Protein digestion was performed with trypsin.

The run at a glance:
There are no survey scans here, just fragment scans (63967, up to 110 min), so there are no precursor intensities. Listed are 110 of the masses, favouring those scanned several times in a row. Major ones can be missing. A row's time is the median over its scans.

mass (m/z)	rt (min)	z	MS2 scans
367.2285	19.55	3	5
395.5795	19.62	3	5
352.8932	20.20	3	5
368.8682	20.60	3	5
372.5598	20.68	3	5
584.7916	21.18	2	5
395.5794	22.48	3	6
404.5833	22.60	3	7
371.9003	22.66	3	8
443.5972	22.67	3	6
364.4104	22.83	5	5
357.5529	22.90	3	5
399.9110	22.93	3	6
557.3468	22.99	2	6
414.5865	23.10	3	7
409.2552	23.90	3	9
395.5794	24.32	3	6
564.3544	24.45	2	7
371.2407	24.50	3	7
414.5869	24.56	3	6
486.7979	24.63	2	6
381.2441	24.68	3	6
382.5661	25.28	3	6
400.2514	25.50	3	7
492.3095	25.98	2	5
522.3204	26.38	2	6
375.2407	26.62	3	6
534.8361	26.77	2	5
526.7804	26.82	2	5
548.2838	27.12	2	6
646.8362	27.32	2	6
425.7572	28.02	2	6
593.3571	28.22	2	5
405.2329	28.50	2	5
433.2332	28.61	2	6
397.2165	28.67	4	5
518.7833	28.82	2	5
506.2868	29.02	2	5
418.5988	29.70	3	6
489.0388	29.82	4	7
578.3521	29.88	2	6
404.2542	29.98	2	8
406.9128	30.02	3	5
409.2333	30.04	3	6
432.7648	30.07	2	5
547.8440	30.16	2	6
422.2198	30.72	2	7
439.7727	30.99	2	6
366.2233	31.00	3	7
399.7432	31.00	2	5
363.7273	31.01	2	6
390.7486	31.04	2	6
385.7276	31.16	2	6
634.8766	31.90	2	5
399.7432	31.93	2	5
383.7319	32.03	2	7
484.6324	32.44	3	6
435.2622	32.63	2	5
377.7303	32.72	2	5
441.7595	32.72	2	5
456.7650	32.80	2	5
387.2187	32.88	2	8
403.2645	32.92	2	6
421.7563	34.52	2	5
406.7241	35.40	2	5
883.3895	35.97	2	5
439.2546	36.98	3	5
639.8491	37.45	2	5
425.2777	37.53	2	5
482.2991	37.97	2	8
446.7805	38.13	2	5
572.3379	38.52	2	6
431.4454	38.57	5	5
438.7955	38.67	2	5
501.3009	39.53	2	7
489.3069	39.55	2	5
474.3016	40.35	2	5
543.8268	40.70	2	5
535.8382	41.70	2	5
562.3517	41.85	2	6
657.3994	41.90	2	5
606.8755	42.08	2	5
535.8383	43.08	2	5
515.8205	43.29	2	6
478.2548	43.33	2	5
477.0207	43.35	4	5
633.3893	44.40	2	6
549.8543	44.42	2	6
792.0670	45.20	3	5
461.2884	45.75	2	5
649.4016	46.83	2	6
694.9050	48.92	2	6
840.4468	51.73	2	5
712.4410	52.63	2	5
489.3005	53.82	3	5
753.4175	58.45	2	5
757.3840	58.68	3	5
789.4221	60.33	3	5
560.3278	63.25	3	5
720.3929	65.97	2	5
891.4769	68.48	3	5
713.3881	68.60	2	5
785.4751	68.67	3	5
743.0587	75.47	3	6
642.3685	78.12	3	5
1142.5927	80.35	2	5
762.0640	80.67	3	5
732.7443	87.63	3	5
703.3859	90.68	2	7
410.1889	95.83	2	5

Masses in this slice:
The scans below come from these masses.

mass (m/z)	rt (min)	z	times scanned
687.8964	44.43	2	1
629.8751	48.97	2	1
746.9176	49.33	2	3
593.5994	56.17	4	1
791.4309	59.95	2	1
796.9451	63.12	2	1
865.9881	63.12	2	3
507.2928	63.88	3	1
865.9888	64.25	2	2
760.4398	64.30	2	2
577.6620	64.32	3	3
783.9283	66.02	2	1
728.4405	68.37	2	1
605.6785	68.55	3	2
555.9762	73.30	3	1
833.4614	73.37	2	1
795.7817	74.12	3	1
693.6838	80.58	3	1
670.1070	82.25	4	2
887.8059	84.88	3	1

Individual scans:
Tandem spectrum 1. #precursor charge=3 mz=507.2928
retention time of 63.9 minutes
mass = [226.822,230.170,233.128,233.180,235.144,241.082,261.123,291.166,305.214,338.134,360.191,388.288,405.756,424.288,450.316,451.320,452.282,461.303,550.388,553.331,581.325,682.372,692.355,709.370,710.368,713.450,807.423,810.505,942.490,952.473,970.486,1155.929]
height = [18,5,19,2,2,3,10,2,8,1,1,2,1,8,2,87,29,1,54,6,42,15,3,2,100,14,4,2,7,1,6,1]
Best match: (tmtpro)-FEEPYVK(tmtpro)
Assignment confidence: firm, 99%
Peak assignments:
- 451.320: y1
- 550.388: y2
- 713.450: y3
- 810.505: y4
- 405.756: y4++
- 452.282: b1
- 581.325: b2
- 710.368: b3
- 807.423: b4
- 970.486: b5
- 692.355: b3-H2O
- 952.473: b5-H2O
- 424.288: a1
- 553.331: a2
- 682.372: a3
- 942.490: a5
- 233.128: internal PY-CO
- 261.123: internal PY
- 360.191: internal PYV
- 305.214: cleaved tag

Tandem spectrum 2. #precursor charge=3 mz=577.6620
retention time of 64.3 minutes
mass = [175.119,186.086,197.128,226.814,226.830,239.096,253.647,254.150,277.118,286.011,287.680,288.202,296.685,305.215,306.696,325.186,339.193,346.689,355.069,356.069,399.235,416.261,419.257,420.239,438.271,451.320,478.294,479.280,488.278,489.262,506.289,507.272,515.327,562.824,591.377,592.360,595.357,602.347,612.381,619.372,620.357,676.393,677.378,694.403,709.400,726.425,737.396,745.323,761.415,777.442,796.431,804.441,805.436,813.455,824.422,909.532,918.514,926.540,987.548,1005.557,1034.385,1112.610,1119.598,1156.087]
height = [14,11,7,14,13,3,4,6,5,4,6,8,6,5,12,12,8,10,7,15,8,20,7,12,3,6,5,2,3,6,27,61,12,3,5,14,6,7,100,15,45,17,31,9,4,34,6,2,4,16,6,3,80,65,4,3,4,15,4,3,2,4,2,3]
Best match: (tmtpro)-NSIGQ(deam)LSNPVQIR
Assignment confidence: fair, 65%
Alternative assignments: (tmtpro)-N(deam)SIGQLSNPVQIR - speculative, 20%
Peak assignments (top candidate):
- 175.119: y1
- 288.202: y2
- 416.261: y3
- 515.327: y4
- 612.381: y5
- 306.696: y5++
- 726.425: y6
- 813.455: y7
- 926.540: y8
- 1112.610: y10
- 419.257: b1
- 506.289: b2
- 619.372: b3
- 676.393: b4
- 805.436: b5
- 918.514: b6
- 1005.557: b7
- 1119.598: b8
- 399.235: y3-NH3
- 595.357: y5-NH3
- 709.400: y6-NH3
- 796.431: y7-NH3
- 488.278: b2-H2O
- 489.262: b2-NH3
- 602.347: b3-NH3
- 987.548: b7-H2O
- 478.294: a2
- 591.377: a3
- 777.442: a5
- 197.128: internal PV
- 325.186: internal PVQ
- 438.271: internal PVQI
- 305.215: cleaved tag

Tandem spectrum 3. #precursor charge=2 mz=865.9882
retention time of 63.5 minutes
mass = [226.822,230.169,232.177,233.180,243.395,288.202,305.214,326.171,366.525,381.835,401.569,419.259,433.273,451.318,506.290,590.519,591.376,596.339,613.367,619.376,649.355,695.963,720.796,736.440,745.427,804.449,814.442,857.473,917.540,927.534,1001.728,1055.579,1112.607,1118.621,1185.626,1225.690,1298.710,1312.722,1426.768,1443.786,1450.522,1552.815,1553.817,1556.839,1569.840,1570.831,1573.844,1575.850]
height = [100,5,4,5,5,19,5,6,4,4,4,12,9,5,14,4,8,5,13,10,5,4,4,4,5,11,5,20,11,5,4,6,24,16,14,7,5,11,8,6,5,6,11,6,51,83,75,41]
Best match: (tmtpro)-NSIGQLSNPVQ(deam)IR
Assignment confidence: firm, 98%
Peak assignments:
- 288.202: y2
- 613.367: y5
- 814.442: y7
- 927.534: y8
- 1055.579: y9
- 1112.607: y10
- 1225.690: y11
- 1312.722: y12
- 419.259: b1
- 506.290: b2
- 619.376: b3
- 804.449: b5
- 917.540: b6
- 1118.621: b8
- 1443.786: b11
- 1556.839: b12
- 596.339: y5-NH3
- 1426.768: b11-NH3
- 591.376: a3
- 857.473: precursor-NH3++
- 326.171: internal PVQ(deam)
- 305.214: cleaved tag

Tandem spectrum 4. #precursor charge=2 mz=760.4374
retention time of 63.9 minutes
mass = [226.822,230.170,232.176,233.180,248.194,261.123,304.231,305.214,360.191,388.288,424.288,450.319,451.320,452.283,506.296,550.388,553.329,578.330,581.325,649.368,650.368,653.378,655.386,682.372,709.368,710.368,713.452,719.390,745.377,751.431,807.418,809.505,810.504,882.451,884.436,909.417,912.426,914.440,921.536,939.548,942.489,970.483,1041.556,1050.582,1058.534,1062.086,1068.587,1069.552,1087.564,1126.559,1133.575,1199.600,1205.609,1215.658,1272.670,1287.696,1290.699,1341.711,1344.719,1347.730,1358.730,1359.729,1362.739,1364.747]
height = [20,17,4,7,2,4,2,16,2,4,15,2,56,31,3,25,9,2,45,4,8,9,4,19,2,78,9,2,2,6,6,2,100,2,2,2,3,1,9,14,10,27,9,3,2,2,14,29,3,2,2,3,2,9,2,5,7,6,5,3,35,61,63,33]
The same neutral mass as scan 1, in a different charge state and at about the same time. Recurring here: scan 1's b2, b3, b4, b5, y1, y2, y3 and y4.
Best match: (tmtpro)-FEEPYVK(tmtpro)
Assignment confidence: firm, 99%
Peak assignments:
- 451.320: y1
- 550.388: y2
- 713.452: y3
- 810.504: y4
- 939.548: y5
- 1068.587: y6
- 452.283: b1
- 581.325: b2
- 710.368: b3
- 807.418: b4
- 970.483: b5
- 1069.552: b6
- 921.536: y5-H2O
- 1050.582: y6-H2O
- 424.288: a1
- 553.329: a2
- 682.372: a3
- 942.489: a5
- 1041.556: a6
- 751.431: precursor-H2O++
- 261.123: internal PY
- 360.191: internal PYV
- 305.214: cleaved tag

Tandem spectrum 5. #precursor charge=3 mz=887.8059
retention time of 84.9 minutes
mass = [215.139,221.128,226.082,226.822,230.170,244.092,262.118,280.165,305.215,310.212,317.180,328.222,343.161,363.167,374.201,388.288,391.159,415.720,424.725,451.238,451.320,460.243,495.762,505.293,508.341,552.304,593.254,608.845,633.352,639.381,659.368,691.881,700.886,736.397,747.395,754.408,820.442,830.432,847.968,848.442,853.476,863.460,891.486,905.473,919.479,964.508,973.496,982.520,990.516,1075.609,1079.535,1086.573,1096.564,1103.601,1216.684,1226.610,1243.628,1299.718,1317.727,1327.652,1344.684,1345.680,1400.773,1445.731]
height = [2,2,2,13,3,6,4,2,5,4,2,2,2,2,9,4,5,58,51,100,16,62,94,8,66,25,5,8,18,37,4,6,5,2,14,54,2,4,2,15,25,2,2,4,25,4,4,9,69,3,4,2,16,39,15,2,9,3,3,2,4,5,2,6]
Best match: (tmtpro)-EAQNTAALLTTFNEVDMGK(tmtpro)
Assignment confidence: firm, 99%
Peak assignments:
- 451.320: y1
- 508.341: y2
- 639.381: y3
- 754.408: y4
- 853.476: y5
- 982.520: y6
- 1096.564: y7
- 1243.628: y8
- 1344.684: y9
- 1445.731: y10
- 505.293: b2
- 633.352: b3
- 747.395: b4
- 848.442: b5
- 919.479: b6
- 990.516: b7
- 1103.601: b8
- 1216.684: b9
- 1317.727: b10
- 736.397: y4-H2O
- 964.508: y6-H2O
- 1079.535: y7-NH3
- 1226.610: y8-NH3
- 1327.652: y9-NH3
- 863.460: y13-NH3++
- 830.432: b5-H2O
- 973.496: b7-NH3
- 1086.573: b8-NH3
- 1299.718: b10-H2O
- 1400.773: b11-H2O
- 820.442: a5
- 891.486: a6
- 1075.609: a8
- 215.139: internal LT
- 226.082: internal NE-H2O
- 244.092: internal NE
- 262.118: internal FN
- 310.212: internal LLT-H2O
- 328.222: internal LLT
- 343.161: internal NEV
- 363.167: internal TFN
- 391.159: internal FNE
- 305.215: cleaved tag
- 1345.680: y9 M+1

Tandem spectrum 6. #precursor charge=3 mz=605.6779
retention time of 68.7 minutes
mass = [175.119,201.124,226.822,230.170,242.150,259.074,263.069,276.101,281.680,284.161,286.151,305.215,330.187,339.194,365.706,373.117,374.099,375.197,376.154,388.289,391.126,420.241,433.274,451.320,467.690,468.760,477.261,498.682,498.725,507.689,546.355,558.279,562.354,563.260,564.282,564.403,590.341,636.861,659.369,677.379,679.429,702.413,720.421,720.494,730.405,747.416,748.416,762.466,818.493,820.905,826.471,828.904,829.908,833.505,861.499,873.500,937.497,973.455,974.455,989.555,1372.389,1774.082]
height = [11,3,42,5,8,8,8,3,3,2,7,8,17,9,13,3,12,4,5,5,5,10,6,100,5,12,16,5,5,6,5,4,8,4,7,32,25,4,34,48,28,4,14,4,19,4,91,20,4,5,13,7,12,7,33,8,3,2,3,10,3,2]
Best match: (tmtpro)-DGISALQM(ox)DIK(tmtpro)
Assignment confidence: firm, 99%
Peak assignments:
- 451.320: y1
- 564.403: y2
- 679.429: y3
- 826.471: y4
- 420.241: b1
- 477.261: b2
- 590.341: b3
- 677.379: b4
- 748.416: b5
- 861.499: b6
- 989.555: b7
- 762.466: y4-CH4SO
- 937.497: y5-NH3
- 468.760: y5-H2O++
- 659.369: b4-H2O
- 730.405: b5-H2O
- 562.354: a3
- 720.421: a5
- 833.505: a6
- 201.124: internal IS
- 242.150: internal LQ
- 263.069: internal M(ox)D
- 276.101: internal QM(ox)
- 376.154: internal M(ox)DI
- 391.126: internal QM(ox)D
- 305.215: cleaved tag

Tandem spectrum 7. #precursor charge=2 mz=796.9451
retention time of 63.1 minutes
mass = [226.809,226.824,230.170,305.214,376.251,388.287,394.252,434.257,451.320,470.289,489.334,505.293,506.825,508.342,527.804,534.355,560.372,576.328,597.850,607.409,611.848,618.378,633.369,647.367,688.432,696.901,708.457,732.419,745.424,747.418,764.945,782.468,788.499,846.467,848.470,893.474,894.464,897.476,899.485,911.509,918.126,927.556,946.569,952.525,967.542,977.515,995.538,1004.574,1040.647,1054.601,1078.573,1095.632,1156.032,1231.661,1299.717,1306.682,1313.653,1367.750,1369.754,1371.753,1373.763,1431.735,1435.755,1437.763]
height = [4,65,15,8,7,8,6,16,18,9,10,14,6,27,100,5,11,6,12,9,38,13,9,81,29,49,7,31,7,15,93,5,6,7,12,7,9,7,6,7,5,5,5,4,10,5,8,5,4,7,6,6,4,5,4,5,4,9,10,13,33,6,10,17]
Best match: (tmtpro)-EALETFM(ox)K(tmtpro)
Assignment confidence: good, 90%
Peak assignments:
- 451.320: y1
- 745.424: y3
- 846.467: y4
- 434.257: b1
- 505.293: b2
- 618.378: b3
- 747.418: b4
- 848.470: b5
- 995.538: b6
- 534.355: y2-CH4SO
- 782.468: y4-CH4SO
- 911.509: y5-CH4SO
- 1095.632: y7-CH4SO
- 1078.573: b7-CH4SO
- 967.542: a6
- 764.945: precursor-CH4SO++
- 305.214: cleaved tag

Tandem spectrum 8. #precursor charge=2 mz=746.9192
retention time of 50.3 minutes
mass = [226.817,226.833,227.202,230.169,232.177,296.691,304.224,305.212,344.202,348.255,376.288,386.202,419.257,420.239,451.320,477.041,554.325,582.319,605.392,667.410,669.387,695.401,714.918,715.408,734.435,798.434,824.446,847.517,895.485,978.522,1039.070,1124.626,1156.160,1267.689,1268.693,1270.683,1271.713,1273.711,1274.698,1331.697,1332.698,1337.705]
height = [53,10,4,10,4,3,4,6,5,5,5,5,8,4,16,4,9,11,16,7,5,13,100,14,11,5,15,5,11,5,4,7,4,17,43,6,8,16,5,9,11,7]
Best match: (tmtpro)-NYIEAM(ox)K(tmtpro)
Assignment confidence: firm, 99%
Peak assignments:
- 451.320: y1
- 669.387: y3
- 798.434: y4
- 419.257: b1
- 582.319: b2
- 695.401: b3
- 824.446: b4
- 895.485: b5
- 605.392: y3-CH4SO
- 734.435: y4-CH4SO
- 847.517: y5-CH4SO
- 978.522: b6-CH4SO
- 554.325: a2
- 667.410: a3
- 714.918: precursor-CH4SO++
- 305.212: cleaved tag

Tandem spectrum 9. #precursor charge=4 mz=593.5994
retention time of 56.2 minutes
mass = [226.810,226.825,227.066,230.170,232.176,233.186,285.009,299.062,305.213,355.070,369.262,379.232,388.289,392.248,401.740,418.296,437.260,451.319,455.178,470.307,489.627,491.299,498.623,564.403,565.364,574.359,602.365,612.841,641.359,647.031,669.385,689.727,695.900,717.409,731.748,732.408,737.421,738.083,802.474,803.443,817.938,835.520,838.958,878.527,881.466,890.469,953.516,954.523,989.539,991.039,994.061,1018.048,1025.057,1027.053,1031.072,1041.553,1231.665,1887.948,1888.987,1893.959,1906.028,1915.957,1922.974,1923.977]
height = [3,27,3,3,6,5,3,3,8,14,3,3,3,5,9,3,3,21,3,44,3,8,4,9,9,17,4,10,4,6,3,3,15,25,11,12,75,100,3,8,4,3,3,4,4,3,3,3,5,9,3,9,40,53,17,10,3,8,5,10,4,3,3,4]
Best match: (tmtpro)-K(tmtpro)EDNELREALNK(tmtpro)
Assignment confidence: firm, 99%
Peak assignments:
- 451.319: y1
- 565.364: y2
- 878.527: y5
- 574.359: y7++
- 695.900: y9++
- 817.938: y11++
- 369.262: b1++
- 491.299: b3++
- 612.841: b5++
- 669.385: b6++
- 498.623: b7+++
- 803.443: b8-NH3++
- 838.958: b9-NH3++
- 305.213: cleaved tag

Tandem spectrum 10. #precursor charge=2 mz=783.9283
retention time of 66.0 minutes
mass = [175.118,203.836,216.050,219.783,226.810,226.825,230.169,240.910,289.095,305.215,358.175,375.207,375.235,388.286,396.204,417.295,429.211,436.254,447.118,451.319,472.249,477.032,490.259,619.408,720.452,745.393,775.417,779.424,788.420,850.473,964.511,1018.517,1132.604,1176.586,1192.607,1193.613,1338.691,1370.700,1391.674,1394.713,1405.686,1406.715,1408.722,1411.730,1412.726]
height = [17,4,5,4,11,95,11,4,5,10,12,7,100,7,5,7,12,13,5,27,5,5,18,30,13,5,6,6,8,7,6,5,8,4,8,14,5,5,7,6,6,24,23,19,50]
Best match: (tmtpro)-MLTEANLN(deam)SLR
Assignment confidence: firm, 99%
Peak assignments:
- 175.118: y1
- 375.235: y3
- 490.259: y4
- 788.420: y7
- 1018.517: y9
- 436.254: b1
- 779.424: b4
- 850.473: b5
- 964.511: b6
- 1192.607: b8
- 472.249: y4-H2O
- 775.417: precursor-NH3++
- 305.215: cleaved tag

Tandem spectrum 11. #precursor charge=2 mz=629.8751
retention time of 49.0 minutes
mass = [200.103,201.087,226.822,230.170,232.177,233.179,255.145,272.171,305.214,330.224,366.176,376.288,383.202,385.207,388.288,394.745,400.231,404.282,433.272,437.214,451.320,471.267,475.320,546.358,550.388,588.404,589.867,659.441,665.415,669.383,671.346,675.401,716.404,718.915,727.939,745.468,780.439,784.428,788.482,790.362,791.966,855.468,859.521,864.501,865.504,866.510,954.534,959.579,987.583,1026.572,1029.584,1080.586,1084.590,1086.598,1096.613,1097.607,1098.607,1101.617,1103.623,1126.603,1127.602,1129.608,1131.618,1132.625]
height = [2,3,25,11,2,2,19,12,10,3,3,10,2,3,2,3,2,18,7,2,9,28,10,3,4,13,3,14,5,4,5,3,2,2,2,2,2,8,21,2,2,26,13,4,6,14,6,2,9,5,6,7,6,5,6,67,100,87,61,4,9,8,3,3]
Best match: (tmtpro)-VALAEAQPR
Assignment confidence: firm, 99%
Peak assignments:
- 272.171: y2
- 400.231: y3
- 471.267: y4
- 671.346: y6
- 784.428: y7
- 855.468: y8
- 404.282: b1
- 475.320: b2
- 588.404: b3
- 659.441: b4
- 788.482: b5
- 859.521: b6
- 987.583: b7
- 255.145: y2-NH3
- 383.202: y3-NH3
- 376.288: a1
- 959.579: a7
- 385.207: internal ALAE
- 305.214: cleaved tag

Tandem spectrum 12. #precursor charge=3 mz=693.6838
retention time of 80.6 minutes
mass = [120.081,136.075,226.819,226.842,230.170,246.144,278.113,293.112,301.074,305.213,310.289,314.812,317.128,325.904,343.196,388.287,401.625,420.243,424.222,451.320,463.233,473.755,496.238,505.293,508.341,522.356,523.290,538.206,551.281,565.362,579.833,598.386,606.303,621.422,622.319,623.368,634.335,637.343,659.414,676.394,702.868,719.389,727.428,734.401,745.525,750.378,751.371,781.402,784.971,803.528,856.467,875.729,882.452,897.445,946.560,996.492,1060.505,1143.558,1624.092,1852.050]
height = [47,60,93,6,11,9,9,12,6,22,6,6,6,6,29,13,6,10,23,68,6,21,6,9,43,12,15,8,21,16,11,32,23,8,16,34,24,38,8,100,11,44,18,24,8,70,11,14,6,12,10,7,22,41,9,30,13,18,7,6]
Best match: (tmtpro)-MDAQFYYEEFK(tmtpro)
Assignment confidence: firm, 99%
Peak assignments:
- 451.320: y1
- 598.386: y2
- 727.428: y3
- 856.467: y4
- 551.281: b2
- 622.319: b3
- 750.378: b4
- 897.445: b5
- 1060.505: b6
- 523.290: a2
- 120.081: imm F
- 136.075: imm Y
- 305.213: cleaved tag

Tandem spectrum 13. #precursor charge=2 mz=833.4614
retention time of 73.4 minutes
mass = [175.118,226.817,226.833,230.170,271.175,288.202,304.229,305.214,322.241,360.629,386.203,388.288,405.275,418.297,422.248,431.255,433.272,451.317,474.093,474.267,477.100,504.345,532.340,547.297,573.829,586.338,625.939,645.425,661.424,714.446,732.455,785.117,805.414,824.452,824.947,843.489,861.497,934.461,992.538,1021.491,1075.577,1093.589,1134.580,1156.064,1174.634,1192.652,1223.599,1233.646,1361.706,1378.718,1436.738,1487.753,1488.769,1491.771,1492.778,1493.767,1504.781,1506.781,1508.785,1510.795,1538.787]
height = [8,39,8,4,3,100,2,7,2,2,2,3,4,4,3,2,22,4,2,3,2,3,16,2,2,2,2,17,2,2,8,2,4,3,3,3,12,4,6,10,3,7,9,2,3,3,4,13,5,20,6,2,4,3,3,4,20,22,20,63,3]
Best match: (tmtpro)-QVLSEMTVADIR
Assignment confidence: firm, 99%
Peak assignments:
- 175.118: y1
- 288.202: y2
- 474.267: y4
- 805.414: y7
- 934.461: y8
- 1021.491: y9
- 1134.580: y10
- 1233.646: y11
- 433.272: b1
- 532.340: b2
- 645.425: b3
- 732.455: b4
- 861.497: b5
- 992.538: b6
- 1093.589: b7
- 1192.652: b8
- 1378.718: b10
- 271.175: y2-NH3
- 386.203: y3-NH3
- 714.446: b4-H2O
- 843.489: b5-H2O
- 1075.577: b7-H2O
- 1174.634: b8-H2O
- 405.275: a1
- 504.345: a2
- 824.452: precursor-H2O++
- 824.947: precursor-NH3++
- 305.214: cleaved tag

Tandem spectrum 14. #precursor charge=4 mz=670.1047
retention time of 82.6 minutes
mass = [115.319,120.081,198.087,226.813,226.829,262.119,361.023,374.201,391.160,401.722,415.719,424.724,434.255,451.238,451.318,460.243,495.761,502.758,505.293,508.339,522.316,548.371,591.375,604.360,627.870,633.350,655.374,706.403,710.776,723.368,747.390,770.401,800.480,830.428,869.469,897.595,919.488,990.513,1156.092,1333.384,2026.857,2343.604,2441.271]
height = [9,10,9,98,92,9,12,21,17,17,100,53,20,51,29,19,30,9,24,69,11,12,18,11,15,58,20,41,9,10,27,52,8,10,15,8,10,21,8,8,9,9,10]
Compared with scan 5, the neutral mass is about 15.99 Da heavier. Shared peaks include scan 5's b2, b3, b4, b7, y1 and y2. Moved by the same mass: scan 5's y3 to 655.374, y4 to 770.401, y5 to 869.469.
Best match: (tmtpro)-EAQNTAALLTTFNEVDM(ox)GK(tmtpro)
Assignment confidence: firm, 99%
Peak assignments:
- 451.318: y1
- 508.339: y2
- 655.374: y3
- 770.401: y4
- 869.469: y5
- 434.255: b1
- 505.293: b2
- 633.350: b3
- 747.390: b4
- 990.513: b7
- 591.375: y3-CH4SO
- 706.403: y4-CH4SO
- 830.428: b5-H2O
- 391.160: internal FNE
- 120.081: imm F

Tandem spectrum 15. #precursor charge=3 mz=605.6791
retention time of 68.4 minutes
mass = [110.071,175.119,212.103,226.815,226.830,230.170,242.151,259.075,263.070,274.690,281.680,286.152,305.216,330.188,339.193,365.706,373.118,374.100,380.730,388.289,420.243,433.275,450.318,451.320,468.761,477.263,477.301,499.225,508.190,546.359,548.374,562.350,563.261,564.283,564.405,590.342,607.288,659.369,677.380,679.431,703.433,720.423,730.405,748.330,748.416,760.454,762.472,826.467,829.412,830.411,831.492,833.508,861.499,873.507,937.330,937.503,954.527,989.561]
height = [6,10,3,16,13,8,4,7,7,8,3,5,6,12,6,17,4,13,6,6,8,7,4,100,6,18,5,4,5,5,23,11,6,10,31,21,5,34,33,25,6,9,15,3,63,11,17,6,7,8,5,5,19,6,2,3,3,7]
The same precursor as scan 6 and at about the same time. Shared peaks include scan 6's b4, b5, b6, b7, y1, y2, y3 and y4.
Best match: (tmtpro)-DGISALQM(ox)DIK(tmtpro)
Assignment confidence: firm, 99%
Peak assignments:
- 451.320: y1
- 564.405: y2
- 679.431: y3
- 826.467: y4
- 954.527: y5
- 420.243: b1
- 477.263: b2
- 590.342: b3
- 677.380: b4
- 748.416: b5
- 861.499: b6
- 989.561: b7
- 762.472: y4-CH4SO
- 937.503: y5-NH3
- 468.761: y5-H2O++
- 659.369: b4-H2O
- 730.405: b5-H2O
- 562.350: a3
- 720.423: a5
- 833.508: a6
- 242.151: internal LQ
- 263.070: internal M(ox)D
- 305.216: cleaved tag

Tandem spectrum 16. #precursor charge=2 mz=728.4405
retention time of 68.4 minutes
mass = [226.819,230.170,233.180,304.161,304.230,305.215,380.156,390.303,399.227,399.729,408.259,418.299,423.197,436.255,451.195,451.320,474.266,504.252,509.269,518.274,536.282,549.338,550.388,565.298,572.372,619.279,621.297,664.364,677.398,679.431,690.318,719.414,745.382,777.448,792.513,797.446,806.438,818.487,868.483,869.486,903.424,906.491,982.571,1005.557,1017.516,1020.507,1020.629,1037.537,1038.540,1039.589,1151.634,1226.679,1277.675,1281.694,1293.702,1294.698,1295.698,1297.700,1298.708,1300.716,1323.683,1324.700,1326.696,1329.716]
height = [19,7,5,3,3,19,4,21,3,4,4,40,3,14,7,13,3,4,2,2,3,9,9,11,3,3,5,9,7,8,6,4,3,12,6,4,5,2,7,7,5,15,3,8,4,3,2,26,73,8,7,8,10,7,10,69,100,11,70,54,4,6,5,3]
Best match: (tmtpro)-MEVIEVK(tmtpro)
Assignment confidence: good, 90%
Peak assignments:
- 451.320: y1
- 550.388: y2
- 679.431: y3
- 792.513: y4
- 1020.629: y6
- 436.255: b1
- 565.298: b2
- 664.364: b3
- 777.448: b4
- 906.491: b5
- 1005.557: b6
- 408.259: a1
- 305.215: cleaved tag
Further peaks fit a co-eluting peptide: (tmtpro)-MIQEQTMLNVADNSGAR [z=3] - y5 504.252, b2 549.338, y6 619.279, b3 677.398, y7 690.318, b4 806.438, y9 903.424

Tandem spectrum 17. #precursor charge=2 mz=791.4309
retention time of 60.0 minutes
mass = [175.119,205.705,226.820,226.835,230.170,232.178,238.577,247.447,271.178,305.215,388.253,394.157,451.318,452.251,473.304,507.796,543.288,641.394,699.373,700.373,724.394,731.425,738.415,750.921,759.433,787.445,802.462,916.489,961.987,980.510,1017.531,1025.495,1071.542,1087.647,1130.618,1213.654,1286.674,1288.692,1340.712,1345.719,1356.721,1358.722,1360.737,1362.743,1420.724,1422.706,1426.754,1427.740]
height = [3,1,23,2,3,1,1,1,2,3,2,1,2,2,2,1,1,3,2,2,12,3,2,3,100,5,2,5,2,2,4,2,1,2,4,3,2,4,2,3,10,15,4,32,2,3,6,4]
Best match: (tmtpro)-M(ox)LTEANLNSLR
Assignment confidence: good, 90%
Peak assignments:
- 175.119: y1
- 787.445: y7
- 916.489: y8
- 1017.531: y9
- 1130.618: y10
- 452.251: b1
- 980.510: b6
- 271.178: y2-NH3
- 699.373: y6-NH3
- 731.425: b4-CH4SO
- 802.462: b5-CH4SO
- 759.433: precursor-CH4SO++
- 305.215: cleaved tag

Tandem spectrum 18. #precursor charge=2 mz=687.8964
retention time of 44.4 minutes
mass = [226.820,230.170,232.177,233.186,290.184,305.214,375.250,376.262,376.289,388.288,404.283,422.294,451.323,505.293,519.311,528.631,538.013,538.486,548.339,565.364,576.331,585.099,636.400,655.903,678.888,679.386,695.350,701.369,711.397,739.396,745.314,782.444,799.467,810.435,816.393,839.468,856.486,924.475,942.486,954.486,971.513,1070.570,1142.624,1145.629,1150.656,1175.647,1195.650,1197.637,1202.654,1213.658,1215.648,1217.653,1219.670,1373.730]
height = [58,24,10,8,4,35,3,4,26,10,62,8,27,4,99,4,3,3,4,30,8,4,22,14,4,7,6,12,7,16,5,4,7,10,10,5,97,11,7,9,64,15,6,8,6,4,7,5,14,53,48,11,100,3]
Best match: (tmtpro)-VN(deam)GYANK(tmtpro)
Assignment confidence: firm, 99%
Peak assignments:
- 451.323: y1
- 565.364: y2
- 636.400: y3
- 799.467: y4
- 856.486: y5
- 971.513: y6
- 404.283: b1
- 519.311: b2
- 576.331: b3
- 739.396: b4
- 810.435: b5
- 924.475: b6
- 782.444: y4-NH3
- 839.468: y5-NH3
- 954.486: y6-NH3
- 376.289: a1
- 548.339: a3
- 711.397: a4
- 678.888: precursor-H2O++
- 679.386: precursor-NH3++
- 305.214: cleaved tag

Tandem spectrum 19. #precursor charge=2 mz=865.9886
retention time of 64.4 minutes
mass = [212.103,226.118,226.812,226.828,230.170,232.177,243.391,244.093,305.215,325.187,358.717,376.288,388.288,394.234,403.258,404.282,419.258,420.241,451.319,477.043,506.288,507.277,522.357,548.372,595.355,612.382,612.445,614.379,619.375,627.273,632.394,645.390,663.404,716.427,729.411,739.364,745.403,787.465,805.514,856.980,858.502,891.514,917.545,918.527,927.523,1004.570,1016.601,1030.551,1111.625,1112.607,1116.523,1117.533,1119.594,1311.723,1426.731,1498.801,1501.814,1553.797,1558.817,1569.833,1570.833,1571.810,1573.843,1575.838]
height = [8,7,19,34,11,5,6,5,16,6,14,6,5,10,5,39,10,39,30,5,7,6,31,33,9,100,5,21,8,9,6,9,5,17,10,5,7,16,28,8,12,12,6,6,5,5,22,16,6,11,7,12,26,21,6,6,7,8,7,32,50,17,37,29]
Same precursor as scan 3. A modification may sit on another residue here, which would move the fragments between the two sites. The peaks in common include scan 3's b1, b2, b3, b6, y8 and y10.
Best match: (tmtpro)-NSIGQLSN(deam)PVQIR
Assignment confidence: firm, 99%
Peak assignments:
- 612.382: y5
- 927.523: y8
- 1112.607: y10
- 419.258: b1
- 506.288: b2
- 619.375: b3
- 917.545: b6
- 1004.570: b7
- 1119.594: b8
- 595.355: y5-NH3
- 856.980: precursor-H2O++
- 325.187: internal PVQ
- 305.215: cleaved tag

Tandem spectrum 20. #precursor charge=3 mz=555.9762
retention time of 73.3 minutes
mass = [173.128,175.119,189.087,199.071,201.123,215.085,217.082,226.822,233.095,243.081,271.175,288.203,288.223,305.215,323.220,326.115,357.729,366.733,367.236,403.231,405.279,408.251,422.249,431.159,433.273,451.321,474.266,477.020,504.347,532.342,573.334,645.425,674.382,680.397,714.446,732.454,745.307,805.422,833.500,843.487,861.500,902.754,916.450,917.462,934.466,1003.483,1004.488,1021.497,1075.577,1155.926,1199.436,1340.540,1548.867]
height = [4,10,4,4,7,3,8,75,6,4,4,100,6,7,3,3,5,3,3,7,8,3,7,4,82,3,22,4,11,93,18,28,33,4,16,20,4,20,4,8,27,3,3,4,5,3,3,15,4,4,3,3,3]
The same neutral mass as scan 13, in a different charge state and at about the same time. Recurring here: scan 13's b4, b5, y1, y2, y4, y7, y8 and y9.
Best match: (tmtpro)-QVLSEMTVADIR
Assignment confidence: firm, 99%
Peak assignments:
- 175.119: y1
- 288.203: y2
- 403.231: y3
- 474.266: y4
- 573.334: y5
- 674.382: y6
- 805.422: y7
- 934.466: y8
- 1021.497: y9
- 433.273: b1
- 532.342: b2
- 645.425: b3
- 732.454: b4
- 861.500: b5
- 271.175: y2-NH3
- 916.450: y8-H2O
- 1003.483: y9-H2O
- 714.446: b4-H2O
- 843.487: b5-H2O
- 1075.577: b7-H2O
- 405.279: a1
- 504.347: a2
- 833.500: a5
- 173.128: internal LS-CO
- 189.087: internal SE-CO
- 199.071: internal SE-H2O
- 201.123: internal LS
- 215.085: internal MT-H2O
- 217.082: internal SE
- 233.095: internal MT
- 305.215: cleaved tag
- 1004.488: y9-H2O M+1

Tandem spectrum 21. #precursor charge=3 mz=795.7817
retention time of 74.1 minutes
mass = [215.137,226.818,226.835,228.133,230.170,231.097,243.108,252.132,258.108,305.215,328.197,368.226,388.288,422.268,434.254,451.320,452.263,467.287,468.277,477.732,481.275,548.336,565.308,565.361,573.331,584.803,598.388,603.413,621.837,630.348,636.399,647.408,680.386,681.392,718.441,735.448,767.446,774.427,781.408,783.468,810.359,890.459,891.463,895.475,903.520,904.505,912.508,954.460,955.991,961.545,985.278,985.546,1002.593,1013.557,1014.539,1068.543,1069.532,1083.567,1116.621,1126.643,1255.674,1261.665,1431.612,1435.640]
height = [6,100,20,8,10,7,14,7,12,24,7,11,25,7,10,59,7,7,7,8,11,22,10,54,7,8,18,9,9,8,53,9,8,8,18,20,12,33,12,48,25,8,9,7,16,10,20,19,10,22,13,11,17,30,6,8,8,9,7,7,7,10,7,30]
Best match: NAGLK(tmtpro)DVQELTEFANK(tmtpro)
Assignment confidence: firm, 99%
Peak assignments:
- 451.320: y1
- 565.361: y2
- 636.399: y3
- 783.468: y4
- 912.508: y5
- 1013.557: y6
- 1126.643: y7
- 1255.674: y8
- 243.108: b3
- 903.520: b6
- 452.263: b6++
- 1002.593: b7
- 630.348: b9++
- 548.336: y2-NH3
- 895.475: y5-NH3
- 621.837: b9-NH3++
- 603.413: internal GLK(tmtpro)
- 647.408: internal K(tmtpro)DV
- 718.441: internal GLK(tmtpro)D
- 305.215: cleaved tag

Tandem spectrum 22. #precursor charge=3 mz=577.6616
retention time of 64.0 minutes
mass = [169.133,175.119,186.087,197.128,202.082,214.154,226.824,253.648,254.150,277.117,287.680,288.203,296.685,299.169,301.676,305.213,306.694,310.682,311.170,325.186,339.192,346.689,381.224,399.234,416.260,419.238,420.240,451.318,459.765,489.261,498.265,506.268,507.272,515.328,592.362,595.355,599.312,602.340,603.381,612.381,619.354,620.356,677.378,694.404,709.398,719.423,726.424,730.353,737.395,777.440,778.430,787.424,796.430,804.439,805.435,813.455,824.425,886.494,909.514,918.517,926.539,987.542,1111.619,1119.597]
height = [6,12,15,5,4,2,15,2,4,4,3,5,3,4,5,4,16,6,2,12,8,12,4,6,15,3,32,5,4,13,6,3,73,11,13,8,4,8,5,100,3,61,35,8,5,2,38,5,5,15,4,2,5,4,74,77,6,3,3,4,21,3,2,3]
Best match: (tmtpro)-N(deam)SIGQLSNPVQIR
Assignment confidence: firm, 99%
Peak assignments:
- 175.119: y1
- 288.203: y2
- 416.260: y3
- 515.328: y4
- 612.381: y5
- 306.694: y5++
- 726.424: y6
- 813.455: y7
- 926.539: y8
- 1111.619: y10
- 420.240: b1
- 507.272: b2
- 620.356: b3
- 677.378: b4
- 805.435: b5
- 918.517: b6
- 1119.597: b8
- 399.234: y3-NH3
- 595.355: y5-NH3
- 709.398: y6-NH3
- 796.430: y7-NH3
- 909.514: y8-NH3
- 489.261: b2-H2O
- 602.340: b3-H2O
- 787.424: b5-H2O
- 987.542: b7-H2O
- 592.362: a3
- 777.440: a5
- 169.133: internal PV-CO
- 186.087: internal GQ
- 197.128: internal PV
- 202.082: internal SN
- 299.169: internal IGQ
- 311.170: internal NPV
- 325.186: internal PVQ
- 305.213: cleaved tag

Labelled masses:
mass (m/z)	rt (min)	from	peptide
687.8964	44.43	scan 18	(tmtpro)-VN(deam)GYANK(tmtpro)
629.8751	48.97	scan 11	(tmtpro)-VALAEAQPR
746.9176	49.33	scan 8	(tmtpro)-NYIEAM(ox)K(tmtpro)
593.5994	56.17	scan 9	(tmtpro)-K(tmtpro)EDNELREALNK(tmtpro)
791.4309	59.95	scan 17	(tmtpro)-M(ox)LTEANLNSLR
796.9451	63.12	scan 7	(tmtpro)-EALETFM(ox)K(tmtpro)
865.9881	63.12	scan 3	(tmtpro)-NSIGQLSNPVQ(deam)IR
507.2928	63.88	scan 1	(tmtpro)-FEEPYVK(tmtpro)
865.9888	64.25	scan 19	(tmtpro)-NSIGQLSN(deam)PVQIR
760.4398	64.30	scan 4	(tmtpro)-FEEPYVK(tmtpro)
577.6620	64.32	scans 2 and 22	(tmtpro)-N(deam)SIGQLSNPVQIR
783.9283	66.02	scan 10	(tmtpro)-MLTEANLN(deam)SLR
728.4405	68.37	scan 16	(tmtpro)-MEVIEVK(tmtpro)
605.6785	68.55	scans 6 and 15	(tmtpro)-DGISALQM(ox)DIK(tmtpro)
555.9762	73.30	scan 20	(tmtpro)-QVLSEMTVADIR
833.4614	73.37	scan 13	(tmtpro)-QVLSEMTVADIR
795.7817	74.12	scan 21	NAGLK(tmtpro)DVQELTEFANK(tmtpro)
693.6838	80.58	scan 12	(tmtpro)-MDAQFYYEEFK(tmtpro)
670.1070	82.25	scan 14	(tmtpro)-EAQNTAALLTTFNEVDM(ox)GK(tmtpro)
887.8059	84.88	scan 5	(tmtpro)-EAQNTAALLTTFNEVDMGK(tmtpro)